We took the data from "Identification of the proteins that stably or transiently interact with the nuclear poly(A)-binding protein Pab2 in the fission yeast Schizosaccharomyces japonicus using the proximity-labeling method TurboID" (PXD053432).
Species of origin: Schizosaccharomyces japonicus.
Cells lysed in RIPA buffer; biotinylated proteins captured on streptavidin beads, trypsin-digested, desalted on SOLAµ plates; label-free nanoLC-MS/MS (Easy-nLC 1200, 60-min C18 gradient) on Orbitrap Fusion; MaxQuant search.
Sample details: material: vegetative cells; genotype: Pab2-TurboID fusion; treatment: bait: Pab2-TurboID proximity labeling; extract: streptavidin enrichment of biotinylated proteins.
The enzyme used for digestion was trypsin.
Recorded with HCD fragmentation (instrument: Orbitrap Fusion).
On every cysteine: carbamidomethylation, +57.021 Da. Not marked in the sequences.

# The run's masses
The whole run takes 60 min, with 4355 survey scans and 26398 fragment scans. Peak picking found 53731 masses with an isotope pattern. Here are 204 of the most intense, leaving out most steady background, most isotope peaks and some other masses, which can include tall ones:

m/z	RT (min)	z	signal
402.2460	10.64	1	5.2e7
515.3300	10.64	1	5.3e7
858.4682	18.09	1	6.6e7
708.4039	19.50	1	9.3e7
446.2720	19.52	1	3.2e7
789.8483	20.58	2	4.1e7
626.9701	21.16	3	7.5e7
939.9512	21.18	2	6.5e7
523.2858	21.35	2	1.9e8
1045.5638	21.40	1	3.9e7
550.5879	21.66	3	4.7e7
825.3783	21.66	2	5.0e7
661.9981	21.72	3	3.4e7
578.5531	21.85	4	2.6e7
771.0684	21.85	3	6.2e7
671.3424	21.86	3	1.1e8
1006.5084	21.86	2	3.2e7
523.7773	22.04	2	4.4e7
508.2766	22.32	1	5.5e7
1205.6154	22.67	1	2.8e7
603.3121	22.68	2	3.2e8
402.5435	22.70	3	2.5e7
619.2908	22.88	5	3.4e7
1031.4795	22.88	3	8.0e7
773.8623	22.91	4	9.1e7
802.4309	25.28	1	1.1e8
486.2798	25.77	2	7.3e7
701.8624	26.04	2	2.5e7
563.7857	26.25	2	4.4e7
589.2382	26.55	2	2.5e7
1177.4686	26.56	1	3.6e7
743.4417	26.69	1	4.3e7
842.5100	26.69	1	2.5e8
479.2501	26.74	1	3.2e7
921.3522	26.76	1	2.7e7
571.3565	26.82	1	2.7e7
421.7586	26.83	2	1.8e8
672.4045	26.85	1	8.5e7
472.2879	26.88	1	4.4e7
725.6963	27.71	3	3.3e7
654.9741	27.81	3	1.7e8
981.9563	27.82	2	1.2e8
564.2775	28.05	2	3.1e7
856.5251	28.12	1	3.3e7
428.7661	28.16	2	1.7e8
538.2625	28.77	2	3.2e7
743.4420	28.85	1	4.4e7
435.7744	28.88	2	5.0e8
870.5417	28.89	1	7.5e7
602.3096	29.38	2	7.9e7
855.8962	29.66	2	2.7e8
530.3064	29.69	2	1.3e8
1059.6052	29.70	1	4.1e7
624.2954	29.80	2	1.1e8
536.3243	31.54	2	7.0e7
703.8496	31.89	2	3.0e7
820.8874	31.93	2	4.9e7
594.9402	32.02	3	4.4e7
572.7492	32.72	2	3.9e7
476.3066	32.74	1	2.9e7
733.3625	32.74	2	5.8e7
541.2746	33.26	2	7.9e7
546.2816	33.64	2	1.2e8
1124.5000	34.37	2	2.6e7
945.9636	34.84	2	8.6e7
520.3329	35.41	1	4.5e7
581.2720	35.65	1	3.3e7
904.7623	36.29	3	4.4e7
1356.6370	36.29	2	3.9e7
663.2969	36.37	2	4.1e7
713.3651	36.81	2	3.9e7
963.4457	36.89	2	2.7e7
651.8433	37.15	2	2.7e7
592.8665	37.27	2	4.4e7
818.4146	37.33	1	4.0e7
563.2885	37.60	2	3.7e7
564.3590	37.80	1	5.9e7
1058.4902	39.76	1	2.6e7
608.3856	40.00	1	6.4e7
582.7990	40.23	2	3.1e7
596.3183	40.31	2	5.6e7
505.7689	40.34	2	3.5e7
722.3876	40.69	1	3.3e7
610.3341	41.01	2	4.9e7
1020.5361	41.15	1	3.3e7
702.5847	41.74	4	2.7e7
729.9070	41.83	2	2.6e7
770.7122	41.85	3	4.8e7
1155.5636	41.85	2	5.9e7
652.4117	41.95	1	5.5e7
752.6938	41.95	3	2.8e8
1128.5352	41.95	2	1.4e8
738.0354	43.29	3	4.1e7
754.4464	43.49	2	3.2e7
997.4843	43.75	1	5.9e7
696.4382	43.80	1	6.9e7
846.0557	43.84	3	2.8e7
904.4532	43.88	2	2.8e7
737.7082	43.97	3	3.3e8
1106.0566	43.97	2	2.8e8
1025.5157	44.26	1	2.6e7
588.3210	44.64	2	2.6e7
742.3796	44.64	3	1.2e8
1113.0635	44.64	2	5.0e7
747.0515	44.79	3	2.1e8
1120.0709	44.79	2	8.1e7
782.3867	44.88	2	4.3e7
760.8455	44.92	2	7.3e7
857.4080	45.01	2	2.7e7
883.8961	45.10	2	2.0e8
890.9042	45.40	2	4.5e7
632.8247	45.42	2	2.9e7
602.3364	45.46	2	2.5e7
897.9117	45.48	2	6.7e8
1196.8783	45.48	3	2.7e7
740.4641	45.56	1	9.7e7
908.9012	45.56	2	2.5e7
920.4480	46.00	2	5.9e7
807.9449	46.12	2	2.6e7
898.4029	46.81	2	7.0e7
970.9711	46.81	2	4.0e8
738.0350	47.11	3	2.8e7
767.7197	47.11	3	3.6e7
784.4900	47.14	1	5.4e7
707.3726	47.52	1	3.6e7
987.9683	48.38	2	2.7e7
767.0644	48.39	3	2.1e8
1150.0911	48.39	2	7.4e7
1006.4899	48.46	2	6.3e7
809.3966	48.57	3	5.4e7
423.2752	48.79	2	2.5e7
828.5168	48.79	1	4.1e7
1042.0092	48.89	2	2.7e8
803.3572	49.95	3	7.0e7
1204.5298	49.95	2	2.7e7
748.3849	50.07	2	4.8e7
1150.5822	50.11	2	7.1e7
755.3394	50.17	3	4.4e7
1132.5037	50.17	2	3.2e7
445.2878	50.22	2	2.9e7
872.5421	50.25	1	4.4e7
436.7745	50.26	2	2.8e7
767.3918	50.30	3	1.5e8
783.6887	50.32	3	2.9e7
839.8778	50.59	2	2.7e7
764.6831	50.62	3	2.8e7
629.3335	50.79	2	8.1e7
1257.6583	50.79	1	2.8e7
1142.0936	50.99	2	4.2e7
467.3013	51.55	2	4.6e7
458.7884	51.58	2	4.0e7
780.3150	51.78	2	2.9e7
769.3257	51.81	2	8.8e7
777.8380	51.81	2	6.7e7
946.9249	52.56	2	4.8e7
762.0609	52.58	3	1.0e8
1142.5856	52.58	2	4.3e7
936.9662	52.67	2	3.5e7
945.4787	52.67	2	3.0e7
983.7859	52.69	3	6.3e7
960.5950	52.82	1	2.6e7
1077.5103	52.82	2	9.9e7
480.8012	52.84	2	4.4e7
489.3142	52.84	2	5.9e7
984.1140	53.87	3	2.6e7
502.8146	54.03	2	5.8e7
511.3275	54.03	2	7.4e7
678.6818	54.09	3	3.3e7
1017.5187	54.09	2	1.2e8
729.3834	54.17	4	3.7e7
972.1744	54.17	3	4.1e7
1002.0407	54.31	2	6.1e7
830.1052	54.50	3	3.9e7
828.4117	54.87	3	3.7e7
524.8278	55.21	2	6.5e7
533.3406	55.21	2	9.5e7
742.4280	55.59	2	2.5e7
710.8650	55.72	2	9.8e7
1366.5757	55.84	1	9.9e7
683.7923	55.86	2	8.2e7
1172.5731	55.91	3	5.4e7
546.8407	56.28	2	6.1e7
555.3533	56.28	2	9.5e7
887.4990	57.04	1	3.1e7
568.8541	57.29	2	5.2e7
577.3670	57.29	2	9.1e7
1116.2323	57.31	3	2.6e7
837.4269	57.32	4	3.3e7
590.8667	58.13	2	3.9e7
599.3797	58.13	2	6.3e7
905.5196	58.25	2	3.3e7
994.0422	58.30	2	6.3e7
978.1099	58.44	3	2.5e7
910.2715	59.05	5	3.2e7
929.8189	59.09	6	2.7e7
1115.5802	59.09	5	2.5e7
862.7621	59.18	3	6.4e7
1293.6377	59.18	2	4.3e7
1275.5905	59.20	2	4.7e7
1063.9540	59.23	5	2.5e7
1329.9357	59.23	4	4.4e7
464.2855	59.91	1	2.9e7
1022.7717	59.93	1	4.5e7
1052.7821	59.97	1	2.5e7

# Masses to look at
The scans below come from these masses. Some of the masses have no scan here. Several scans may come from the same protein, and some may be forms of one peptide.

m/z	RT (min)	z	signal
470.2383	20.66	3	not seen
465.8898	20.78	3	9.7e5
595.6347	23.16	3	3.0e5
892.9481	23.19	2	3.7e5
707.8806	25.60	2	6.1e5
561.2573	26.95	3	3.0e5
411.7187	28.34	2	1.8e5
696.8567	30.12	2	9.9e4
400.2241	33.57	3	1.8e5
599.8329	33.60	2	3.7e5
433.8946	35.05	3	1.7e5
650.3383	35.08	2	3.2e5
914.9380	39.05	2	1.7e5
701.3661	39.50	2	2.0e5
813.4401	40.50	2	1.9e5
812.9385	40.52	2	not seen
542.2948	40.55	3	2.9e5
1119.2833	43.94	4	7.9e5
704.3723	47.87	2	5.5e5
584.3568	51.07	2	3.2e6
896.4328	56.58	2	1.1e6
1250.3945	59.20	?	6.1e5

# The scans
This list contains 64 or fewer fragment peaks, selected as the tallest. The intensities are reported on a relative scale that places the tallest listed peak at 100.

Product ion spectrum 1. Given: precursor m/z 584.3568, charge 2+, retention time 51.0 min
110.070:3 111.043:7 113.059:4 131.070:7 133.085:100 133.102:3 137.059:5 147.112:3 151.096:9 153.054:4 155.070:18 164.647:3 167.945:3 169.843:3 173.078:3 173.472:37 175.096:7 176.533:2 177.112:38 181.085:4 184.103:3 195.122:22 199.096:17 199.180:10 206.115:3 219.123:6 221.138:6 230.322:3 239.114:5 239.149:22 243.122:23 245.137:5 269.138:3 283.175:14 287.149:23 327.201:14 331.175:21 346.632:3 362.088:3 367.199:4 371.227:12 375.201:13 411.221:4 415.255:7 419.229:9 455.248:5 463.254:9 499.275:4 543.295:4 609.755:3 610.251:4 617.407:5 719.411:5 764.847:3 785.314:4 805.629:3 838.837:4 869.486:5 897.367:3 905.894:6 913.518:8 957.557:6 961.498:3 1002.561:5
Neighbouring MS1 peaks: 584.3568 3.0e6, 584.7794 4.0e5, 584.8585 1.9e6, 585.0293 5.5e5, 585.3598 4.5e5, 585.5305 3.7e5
Potential peptides: none found

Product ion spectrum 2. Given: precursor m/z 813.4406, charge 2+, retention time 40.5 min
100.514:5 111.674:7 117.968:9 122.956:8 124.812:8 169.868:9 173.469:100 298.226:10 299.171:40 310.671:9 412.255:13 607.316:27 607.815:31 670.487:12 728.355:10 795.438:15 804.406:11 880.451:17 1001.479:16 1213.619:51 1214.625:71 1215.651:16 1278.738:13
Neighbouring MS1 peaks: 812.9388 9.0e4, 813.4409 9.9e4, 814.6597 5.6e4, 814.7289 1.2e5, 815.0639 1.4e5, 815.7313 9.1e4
Potential peptides:
1. VAQLPHVSAEVFAEK selected as M+1, probability 60%
Protein: Ribosome biogenesis protein (rei1, B6K4Y2), if the peptide is right
Assignments: 880.451: y8+, 1213.619: y11+ +PHV, 607.316: y11++, 299.171: b3+ +VAQ, 412.255: b4+ +L, 607.815: y11++ isotope, 1214.625: y11+ isotope

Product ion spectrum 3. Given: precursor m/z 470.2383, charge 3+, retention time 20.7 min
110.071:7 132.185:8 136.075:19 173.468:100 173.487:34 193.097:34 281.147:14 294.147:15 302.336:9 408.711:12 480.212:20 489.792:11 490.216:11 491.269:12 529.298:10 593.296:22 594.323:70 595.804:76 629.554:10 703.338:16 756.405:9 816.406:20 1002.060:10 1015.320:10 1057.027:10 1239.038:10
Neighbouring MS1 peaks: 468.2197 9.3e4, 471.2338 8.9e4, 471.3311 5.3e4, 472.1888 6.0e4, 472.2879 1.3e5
Potential peptides:
1. THHNVGGLLADM(+15.99)K, probability 90%
Protein: GMP synthase [glutamine-hydrolyzing] (gua2, B6K7C6)
Assignments: 294.147: y2+ +M(+15.99)K, 480.212: y4+ +AD, 593.296: y5+ +L, 490.216: b4+, 703.338: b7+ +VGG, 816.406: b8+ +L, 408.711: b8++, 529.298: y5-CH4SO+, 110.071: imm H

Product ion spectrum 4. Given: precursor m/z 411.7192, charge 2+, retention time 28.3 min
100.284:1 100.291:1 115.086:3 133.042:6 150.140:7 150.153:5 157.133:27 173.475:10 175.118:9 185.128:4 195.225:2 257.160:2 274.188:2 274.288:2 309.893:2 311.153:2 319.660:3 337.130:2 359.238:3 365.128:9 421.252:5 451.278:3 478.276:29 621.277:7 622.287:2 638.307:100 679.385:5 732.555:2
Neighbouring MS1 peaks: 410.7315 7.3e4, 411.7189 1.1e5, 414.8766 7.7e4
Potential peptides:
1. AICGFVR, probability 99%
Protein: 40S ribosomal protein S21 (rps21, B6K646)
Assignments: 175.118: y1+ +R, 274.188: y2+ +V, 421.252: y3+ +F, 478.276: y4+ +G, 638.307: y5+ +C, 319.660: y5++, 185.128: b2+ +AI, 257.160: y2-NH3+, 621.277: y5-NH3+, 157.133: a2+, 365.128: CGF internal, 133.042: imm C(cam)

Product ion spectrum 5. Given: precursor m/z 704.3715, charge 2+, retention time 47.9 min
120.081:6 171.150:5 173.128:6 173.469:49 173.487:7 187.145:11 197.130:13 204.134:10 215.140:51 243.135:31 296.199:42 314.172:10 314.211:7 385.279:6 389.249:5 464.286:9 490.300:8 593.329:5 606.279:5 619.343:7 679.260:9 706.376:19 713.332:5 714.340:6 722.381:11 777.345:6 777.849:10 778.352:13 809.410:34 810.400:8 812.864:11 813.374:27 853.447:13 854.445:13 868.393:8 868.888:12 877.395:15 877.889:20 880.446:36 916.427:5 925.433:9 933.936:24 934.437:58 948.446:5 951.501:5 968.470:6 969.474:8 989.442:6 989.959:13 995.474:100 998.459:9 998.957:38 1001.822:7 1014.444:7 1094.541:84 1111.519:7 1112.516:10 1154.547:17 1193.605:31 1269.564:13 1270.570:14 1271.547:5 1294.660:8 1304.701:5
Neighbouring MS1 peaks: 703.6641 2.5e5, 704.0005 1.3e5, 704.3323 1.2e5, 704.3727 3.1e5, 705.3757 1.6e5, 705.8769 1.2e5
Potential peptides:
1. LTVVDASEEFIGK, probability 99%
Protein: GMP synthase [glutamine-hydrolyzing] (gua2, B6K7C6)
Assignments: 204.134: y2+ +GK, 464.286: y4+ +FI, 593.329: y5+ +E, 722.381: y6+ +E, 809.410: y7+ +S, 880.446: y8+ +A, 995.474: y9+ +D, 1094.541: y10+ +V, 1193.605: y11+ +V, 1294.660: y12+ +T, 215.140: b2+ +LT, 314.211: b3+ +V, 197.130: b2-H2O+, 296.199: b3-H2O+, 187.145: a2+, 314.172: VVD internal, 120.081: imm F
Probable co-eluting peptide: IEIEAFHDGEDFSETLTR (3+, m/z 703.66): 243.135: b2+, 490.300: y4+, 619.343: y5+, 706.376: y6+, 853.447: y7+, 968.470: y8+, 1269.564: y11+

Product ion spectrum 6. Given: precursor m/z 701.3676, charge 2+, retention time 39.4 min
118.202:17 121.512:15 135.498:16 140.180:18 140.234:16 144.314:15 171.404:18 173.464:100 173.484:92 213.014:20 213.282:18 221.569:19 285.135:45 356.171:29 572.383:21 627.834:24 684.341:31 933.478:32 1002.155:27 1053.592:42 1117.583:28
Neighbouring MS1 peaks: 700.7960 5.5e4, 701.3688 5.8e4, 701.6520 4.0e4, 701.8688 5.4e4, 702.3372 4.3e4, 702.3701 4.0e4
Potential peptides:
1. FHAIM(+15.99)VDNGLLR, probability 70%
Protein: GMP synthase [glutamine-hydrolyzing] (gua2, B6K7C6), if the peptide is right
Assignments: 933.478: y8+, 1117.583: y10+ +AI, 627.834: y11++ +H, 285.135: b2+ +FH, 356.171: b3+ +A

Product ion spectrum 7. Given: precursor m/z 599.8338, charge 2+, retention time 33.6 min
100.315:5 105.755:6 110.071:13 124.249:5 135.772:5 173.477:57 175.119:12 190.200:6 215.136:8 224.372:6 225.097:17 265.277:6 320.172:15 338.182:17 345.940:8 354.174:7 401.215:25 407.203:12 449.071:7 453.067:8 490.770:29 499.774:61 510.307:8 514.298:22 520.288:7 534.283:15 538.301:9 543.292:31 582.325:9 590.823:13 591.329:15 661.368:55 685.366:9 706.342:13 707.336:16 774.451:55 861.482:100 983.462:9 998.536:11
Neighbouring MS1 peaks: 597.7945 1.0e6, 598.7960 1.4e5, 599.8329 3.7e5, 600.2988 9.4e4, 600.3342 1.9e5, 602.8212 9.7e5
Potential peptides:
1. ISHSLFIPER, probability 99%
Protein: Ribosome biogenesis protein (rei1, B6K4Y2)
Assignments: 175.119: y1+ +R, 401.215: y3+ +PE, 514.298: y4+ +I, 661.368: y5+ +F, 774.451: y6+ +L, 861.482: y7+ +S, 998.536: y8+ +H, 499.774: y8++, 543.292: y9++ +S, 338.182: b3+ +ISH, 538.301: b5+ +SL, 685.366: b6+ +F, 490.770: y8-H2O++, 534.283: y9-H2O++, 320.172: b3-H2O+, 407.203: b4-H2O+, 520.288: b5-H2O+, 510.307: a5+, 590.823: prec-H2O++, 225.097: SH internal, 110.071: imm H, 591.329: prec-H2O++ isotope

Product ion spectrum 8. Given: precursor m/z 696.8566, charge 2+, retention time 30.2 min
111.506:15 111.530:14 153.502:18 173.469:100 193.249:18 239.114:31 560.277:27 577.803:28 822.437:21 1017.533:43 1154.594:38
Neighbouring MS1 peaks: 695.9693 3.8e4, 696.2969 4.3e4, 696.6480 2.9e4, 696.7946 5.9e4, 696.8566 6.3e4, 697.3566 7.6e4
Potential peptides:
1. THHNVGGLLADMK, probability 60%
Protein: GMP synthase [glutamine-hydrolyzing] (gua2, B6K7C6), if the peptide is right
Assignments: 1017.533: y10+, 1154.594: y11+ +H, 577.803: y11++, 239.114: b2+ +TH, 560.277: y5-NH3+

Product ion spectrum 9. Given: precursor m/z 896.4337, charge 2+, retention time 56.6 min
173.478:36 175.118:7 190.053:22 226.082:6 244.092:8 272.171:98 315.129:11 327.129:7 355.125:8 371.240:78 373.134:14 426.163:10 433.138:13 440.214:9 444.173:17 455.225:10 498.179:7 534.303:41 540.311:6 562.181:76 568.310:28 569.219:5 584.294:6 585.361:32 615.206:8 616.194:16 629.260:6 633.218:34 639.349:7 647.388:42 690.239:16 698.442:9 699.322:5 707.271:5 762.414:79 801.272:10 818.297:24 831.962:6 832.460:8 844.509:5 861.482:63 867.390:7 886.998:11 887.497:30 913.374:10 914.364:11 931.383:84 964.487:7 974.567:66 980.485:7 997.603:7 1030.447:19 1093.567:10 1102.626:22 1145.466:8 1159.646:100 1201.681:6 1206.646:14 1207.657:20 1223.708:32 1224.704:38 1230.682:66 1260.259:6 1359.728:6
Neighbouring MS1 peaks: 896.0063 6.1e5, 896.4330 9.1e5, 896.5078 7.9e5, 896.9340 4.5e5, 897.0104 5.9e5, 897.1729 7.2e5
Potential peptides:
1. (+42.01)-M(+15.99)ENEAGQLVDLYVPR, probability 99%
Protein: 40S ribosomal protein S21 (rps21, B6K646)
Assignments: 175.118: y1+ +R, 272.171: y2+ +P, 371.240: y3+ +V, 534.303: y4+ +Y, 647.388: y5+ +L, 762.414: y6+ +D, 861.482: y7+ +V, 974.567: y8+ +L, 1102.626: y9+ +Q, 1159.646: y10+ +G, 1230.682: y11+ +A, 1359.728: y12+ +E, 190.053: b1+ +(+42.01)-M(+15.99), 433.138: b3+ +EN, 562.181: b4+ +E, 633.218: b5+ +A, 690.239: b6+ +G, 818.297: b7+ +Q, 931.383: b8+ +L, 1030.447: b9+ +V, 498.179: b4-CH4SO+, 569.219: b5-CH4SO+, 615.206: b5-H2O+, 616.194: b5-NH3+, 801.272: b7-NH3+, 913.374: b8-H2O+, 226.082: EN-H2O internal, 244.092: EN internal, 315.129: NEA internal, 355.125: ENE-H2O internal, 373.134: ENE internal, 444.173: ENEA internal
Probable co-eluting peptide: KPNDIPEWILPEVIK (2+, m/z 896.01): 455.225: b4+, 568.310: b5+, 585.361: y5+, 698.442: y6+, 980.485: b8+, 997.603: y8+, 1093.567: b9+, 1206.646: b10+, 1223.708: y10+

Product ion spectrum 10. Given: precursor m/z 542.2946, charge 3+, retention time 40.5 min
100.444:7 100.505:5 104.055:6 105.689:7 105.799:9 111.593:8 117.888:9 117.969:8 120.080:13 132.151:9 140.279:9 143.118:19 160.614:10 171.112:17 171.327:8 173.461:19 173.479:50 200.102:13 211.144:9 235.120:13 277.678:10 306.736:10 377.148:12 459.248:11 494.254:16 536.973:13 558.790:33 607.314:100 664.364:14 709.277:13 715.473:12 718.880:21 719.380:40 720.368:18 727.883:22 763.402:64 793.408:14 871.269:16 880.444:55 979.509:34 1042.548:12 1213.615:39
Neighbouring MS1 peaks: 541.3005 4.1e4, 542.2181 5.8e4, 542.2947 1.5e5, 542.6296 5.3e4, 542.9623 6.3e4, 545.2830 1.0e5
Potential peptides:
1. VAQLPHVSAEVFAEK, probability 98%
Protein: Ribosome biogenesis protein (rei1, B6K4Y2)
Assignments: 494.254: y4+, 793.408: y7+ +AEV, 880.444: y8+ +S, 979.509: y9+ +V, 558.790: y10++ +H, 1213.615: y11+ +P, 607.314: y11++, 727.883: y13++ +QL, 763.402: y14++ +A, 171.112: b2+ +VA, 718.880: y13-H2O++, 719.380: y13-NH3++, 143.118: a2+, 200.102: AQ internal, 211.144: LP internal, 235.120: PH internal, 120.080: imm F

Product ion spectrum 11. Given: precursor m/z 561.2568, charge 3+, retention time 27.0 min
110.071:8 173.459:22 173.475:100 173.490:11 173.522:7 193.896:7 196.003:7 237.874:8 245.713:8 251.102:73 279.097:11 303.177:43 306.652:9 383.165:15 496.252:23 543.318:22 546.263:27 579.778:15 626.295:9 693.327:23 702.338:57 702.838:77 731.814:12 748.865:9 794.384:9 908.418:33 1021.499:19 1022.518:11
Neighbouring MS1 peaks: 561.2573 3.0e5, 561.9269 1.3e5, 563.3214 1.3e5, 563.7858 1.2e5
Potential peptides:
1. DYSASHINTFQDQR, probability 99%
Protein: Ribosome biogenesis protein (rei1, B6K4Y2)
Assignments: 303.177: y2+ +QR, 546.263: y4+ +QD, 693.327: y5+ +F, 794.384: y6+ +T, 908.418: y7+ +N, 1021.499: y8+ +I, 579.778: y9++ +H, 702.338: y12++ +SAS, 279.097: b2+ +DY, 251.102: a2+, 383.165: SASH internal, 110.071: imm H, 702.838: y12++ isotope

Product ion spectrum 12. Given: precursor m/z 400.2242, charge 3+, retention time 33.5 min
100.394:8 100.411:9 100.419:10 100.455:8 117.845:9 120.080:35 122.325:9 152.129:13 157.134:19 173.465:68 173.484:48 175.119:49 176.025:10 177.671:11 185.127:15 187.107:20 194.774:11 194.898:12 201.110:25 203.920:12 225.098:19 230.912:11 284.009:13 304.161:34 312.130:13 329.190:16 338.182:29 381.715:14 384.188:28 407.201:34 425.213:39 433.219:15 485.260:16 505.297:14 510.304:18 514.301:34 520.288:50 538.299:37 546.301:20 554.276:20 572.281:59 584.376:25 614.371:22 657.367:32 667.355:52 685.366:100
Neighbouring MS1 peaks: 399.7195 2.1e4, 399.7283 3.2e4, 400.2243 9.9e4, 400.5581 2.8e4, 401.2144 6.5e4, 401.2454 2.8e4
The same neutral mass as scan 7, in a different charge state and at about the same time. Recurring here: scan 7's b3+, b5+, b6+, y1+ and y4+.
Potential peptides:
1. ISHSLFIPER, probability 99%
Protein: Ribosome biogenesis protein (rei1, B6K4Y2)
Assignments: 175.119: y1+ +R, 304.161: y2+ +E, 201.110: y3++ +P, 514.301: y4+ +I, 338.182: b3+ +ISH, 425.213: b4+ +S, 538.299: b5+ +L, 685.366: b6+ +F, 384.188: y3-NH3+, 407.201: b4-H2O+, 520.288: b5-H2O+, 667.355: b6-H2O+, 510.304: a5+, 657.367: a6+, 225.098: SH internal, 312.130: SHS internal, 120.080: imm F

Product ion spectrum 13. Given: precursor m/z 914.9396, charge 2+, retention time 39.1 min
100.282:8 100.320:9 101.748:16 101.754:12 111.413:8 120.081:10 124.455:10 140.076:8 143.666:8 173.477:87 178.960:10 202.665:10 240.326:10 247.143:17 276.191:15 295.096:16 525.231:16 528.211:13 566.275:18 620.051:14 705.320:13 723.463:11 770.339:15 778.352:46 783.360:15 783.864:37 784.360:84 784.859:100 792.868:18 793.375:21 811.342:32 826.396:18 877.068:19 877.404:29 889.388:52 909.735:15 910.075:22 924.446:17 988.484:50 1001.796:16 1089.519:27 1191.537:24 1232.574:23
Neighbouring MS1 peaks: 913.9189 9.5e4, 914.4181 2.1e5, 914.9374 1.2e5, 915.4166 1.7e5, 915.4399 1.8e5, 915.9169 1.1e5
Potential peptides:
1. VFYDISSKPPATVEM(+15.99)E, probability 90%
Protein: GMP synthase [glutamine-hydrolyzing] (gua2, B6K7C6)
Assignments: 295.096: y2+ +M(+15.99)E, 889.388: y8+, 1191.537: y11+ +SSK, 247.143: b2+ +VF, 525.231: b4+ +YD, 783.360: y14-NH3++, 120.081: imm F

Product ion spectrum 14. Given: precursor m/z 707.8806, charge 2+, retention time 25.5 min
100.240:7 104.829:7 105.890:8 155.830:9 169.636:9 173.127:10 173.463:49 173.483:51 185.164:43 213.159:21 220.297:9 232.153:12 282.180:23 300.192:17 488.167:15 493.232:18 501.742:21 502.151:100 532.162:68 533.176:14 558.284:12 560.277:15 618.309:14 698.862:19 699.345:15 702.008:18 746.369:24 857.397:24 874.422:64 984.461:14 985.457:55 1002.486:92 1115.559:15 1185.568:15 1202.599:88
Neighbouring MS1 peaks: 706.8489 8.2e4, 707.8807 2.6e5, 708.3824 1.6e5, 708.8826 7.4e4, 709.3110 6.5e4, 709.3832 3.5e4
Potential peptides:
1. VLSIQQQNEEVK, probability 99%
Protein: Ribosome biogenesis protein (rei1, B6K4Y2)
Assignments: 618.309: y5+, 746.369: y6+ +Q, 874.422: y7+ +Q, 1002.486: y8+ +Q, 501.742: y8++, 1115.559: y9+ +I, 558.284: y9++, 1202.599: y10+ +S, 213.159: b2+ +VL, 300.192: b3+ +S, 857.397: y7-NH3+, 984.461: y8-H2O+, 985.457: y8-NH3+, 493.232: y8-NH3++, 1185.568: y10-NH3+, 282.180: b3-H2O+, 185.164: a2+, 698.862: prec-H2O++

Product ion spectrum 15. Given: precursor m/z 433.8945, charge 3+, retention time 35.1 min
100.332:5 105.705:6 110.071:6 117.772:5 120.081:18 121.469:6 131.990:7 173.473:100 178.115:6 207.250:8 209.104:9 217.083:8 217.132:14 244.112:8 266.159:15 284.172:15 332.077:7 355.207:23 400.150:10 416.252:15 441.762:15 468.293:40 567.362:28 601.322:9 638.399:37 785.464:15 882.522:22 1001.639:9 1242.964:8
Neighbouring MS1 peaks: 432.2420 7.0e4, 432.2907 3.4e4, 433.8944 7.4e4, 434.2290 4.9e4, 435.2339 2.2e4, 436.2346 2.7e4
Potential peptides:
1. TDNSPFAVIAHK, probability 99%
Protein: GMP synthase [glutamine-hydrolyzing] (gua2, B6K7C6)
Assignments: 284.172: y2+ +HK, 355.207: y3+ +A, 468.293: y4+ +I, 567.362: y5+ +V, 638.399: y6+ +A, 785.464: y7+ +F, 882.522: y8+ +P, 441.762: y8++, 217.083: b2+ +TD, 266.159: y2-H2O+, 400.150: b4-H2O+, 209.104: AH internal, 110.071: imm H, 120.081: imm F

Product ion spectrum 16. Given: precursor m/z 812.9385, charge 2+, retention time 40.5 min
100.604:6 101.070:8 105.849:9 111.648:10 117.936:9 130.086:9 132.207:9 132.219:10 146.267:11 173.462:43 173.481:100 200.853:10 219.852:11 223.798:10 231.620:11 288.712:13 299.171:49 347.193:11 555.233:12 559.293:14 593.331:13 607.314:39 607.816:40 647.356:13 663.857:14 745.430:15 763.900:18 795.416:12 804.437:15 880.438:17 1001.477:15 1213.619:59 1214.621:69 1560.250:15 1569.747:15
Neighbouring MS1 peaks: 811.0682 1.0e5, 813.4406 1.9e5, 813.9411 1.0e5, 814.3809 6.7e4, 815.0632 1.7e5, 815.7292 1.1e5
Same neutral mass as scan 10, in a different charge state and at about the same time. Recurring here: that scan's y8+, y11+ and y11++.
Potential peptides:
1. VAQLPHVSAEVFAEK, probability 90%
Protein: Ribosome biogenesis protein (rei1, B6K4Y2)
Assignments: 347.193: y3+ +AEK, 593.331: y5+ +VF, 880.438: y8+ +SAE, 1213.619: y11+ +PHV, 607.314: y11++, 663.857: y12++ +L, 299.171: b3+ +VAQ, 745.430: b7+, 130.086: y1-NH3+, 101.070: imm Q, 607.816: y11++ isotope, 1214.621: y11+ isotope

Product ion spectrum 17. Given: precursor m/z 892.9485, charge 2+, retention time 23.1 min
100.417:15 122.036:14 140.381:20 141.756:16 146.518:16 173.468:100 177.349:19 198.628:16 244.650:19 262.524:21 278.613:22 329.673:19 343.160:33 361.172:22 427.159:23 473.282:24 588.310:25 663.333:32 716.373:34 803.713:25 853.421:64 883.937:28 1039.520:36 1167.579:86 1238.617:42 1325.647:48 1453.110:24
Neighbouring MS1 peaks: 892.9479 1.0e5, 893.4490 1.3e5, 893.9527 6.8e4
Potential peptides:
1. SSSVVSAGASVHQDVAQR, probability 99%
Protein: Ribosome biogenesis protein (rei1, B6K4Y2)
Assignments: 473.282: y4+, 588.310: y5+ +D, 716.373: y6+ +Q, 853.421: y7+ +H, 1039.520: y9+ +SV, 1167.579: y11+ +GA, 1238.617: y12+ +A, 1325.647: y13+ +S, 663.333: y13++, 361.172: b4+, 343.160: b4-H2O+, 883.937: prec-H2O++

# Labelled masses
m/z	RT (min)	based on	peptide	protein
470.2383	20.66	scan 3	THHNVGGLLADM(+15.99)K	gua2
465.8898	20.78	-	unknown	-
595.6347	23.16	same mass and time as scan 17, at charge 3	SSSVVSAGASVHQDVAQR	rei1
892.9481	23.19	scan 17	SSSVVSAGASVHQDVAQR	rei1
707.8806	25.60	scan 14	VLSIQQQNEEVK	rei1
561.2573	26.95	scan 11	DYSASHINTFQDQR	rei1
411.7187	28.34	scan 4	AICGFVR	rps21
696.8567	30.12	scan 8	THHNVGGLLADMK (uncertain)	gua2, if the peptide is right
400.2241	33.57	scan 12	ISHSLFIPER	rei1
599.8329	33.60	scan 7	ISHSLFIPER	rei1
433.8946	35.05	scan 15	TDNSPFAVIAHK	gua2
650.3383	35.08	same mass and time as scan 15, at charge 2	TDNSPFAVIAHK	gua2
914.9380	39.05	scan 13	VFYDISSKPPATVEM(+15.99)E	gua2
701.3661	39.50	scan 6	FHAIM(+15.99)VDNGLLR (uncertain)	gua2, if the peptide is right
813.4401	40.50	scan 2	VAQLPHVSAEVFAEK selected as M+1 (uncertain)	rei1, if the peptide is right
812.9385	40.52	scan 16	VAQLPHVSAEVFAEK	rei1
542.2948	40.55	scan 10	VAQLPHVSAEVFAEK	rei1
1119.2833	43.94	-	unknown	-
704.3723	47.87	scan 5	LTVVDASEEFIGK	gua2
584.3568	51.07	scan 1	probably an ethoxylated polymer, in a series with steps of C2H4O	-
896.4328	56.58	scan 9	(+42.01)-M(+15.99)ENEAGQLVDLYVPR	rps21
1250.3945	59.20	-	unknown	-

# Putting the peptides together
- Scans 3, 5, 13 and 15: 4 peptides of GMP synthase [glutamine-hydrolyzing] (gua2, B6K7C6). These scans cover residues 168-179, 294-306, 370-382 and 524-539 of its 539 residues. Scans 6 and 8 may belong here too.
- Scans 4 and 9: 2 peptides of 40S ribosomal protein S21 (rps21, B6K646). These scans cover residues 1-15 and 54-60 of its 87 residues.
- Scans 7, 10, 11, 12, 14, 16 and 17: 5 peptides of Ribosome biogenesis protein (rei1, B6K4Y2). These scans cover residues 36-62, 211-220, 359-376 and 402-415 of its 440 residues. Scan 2 may belong here too.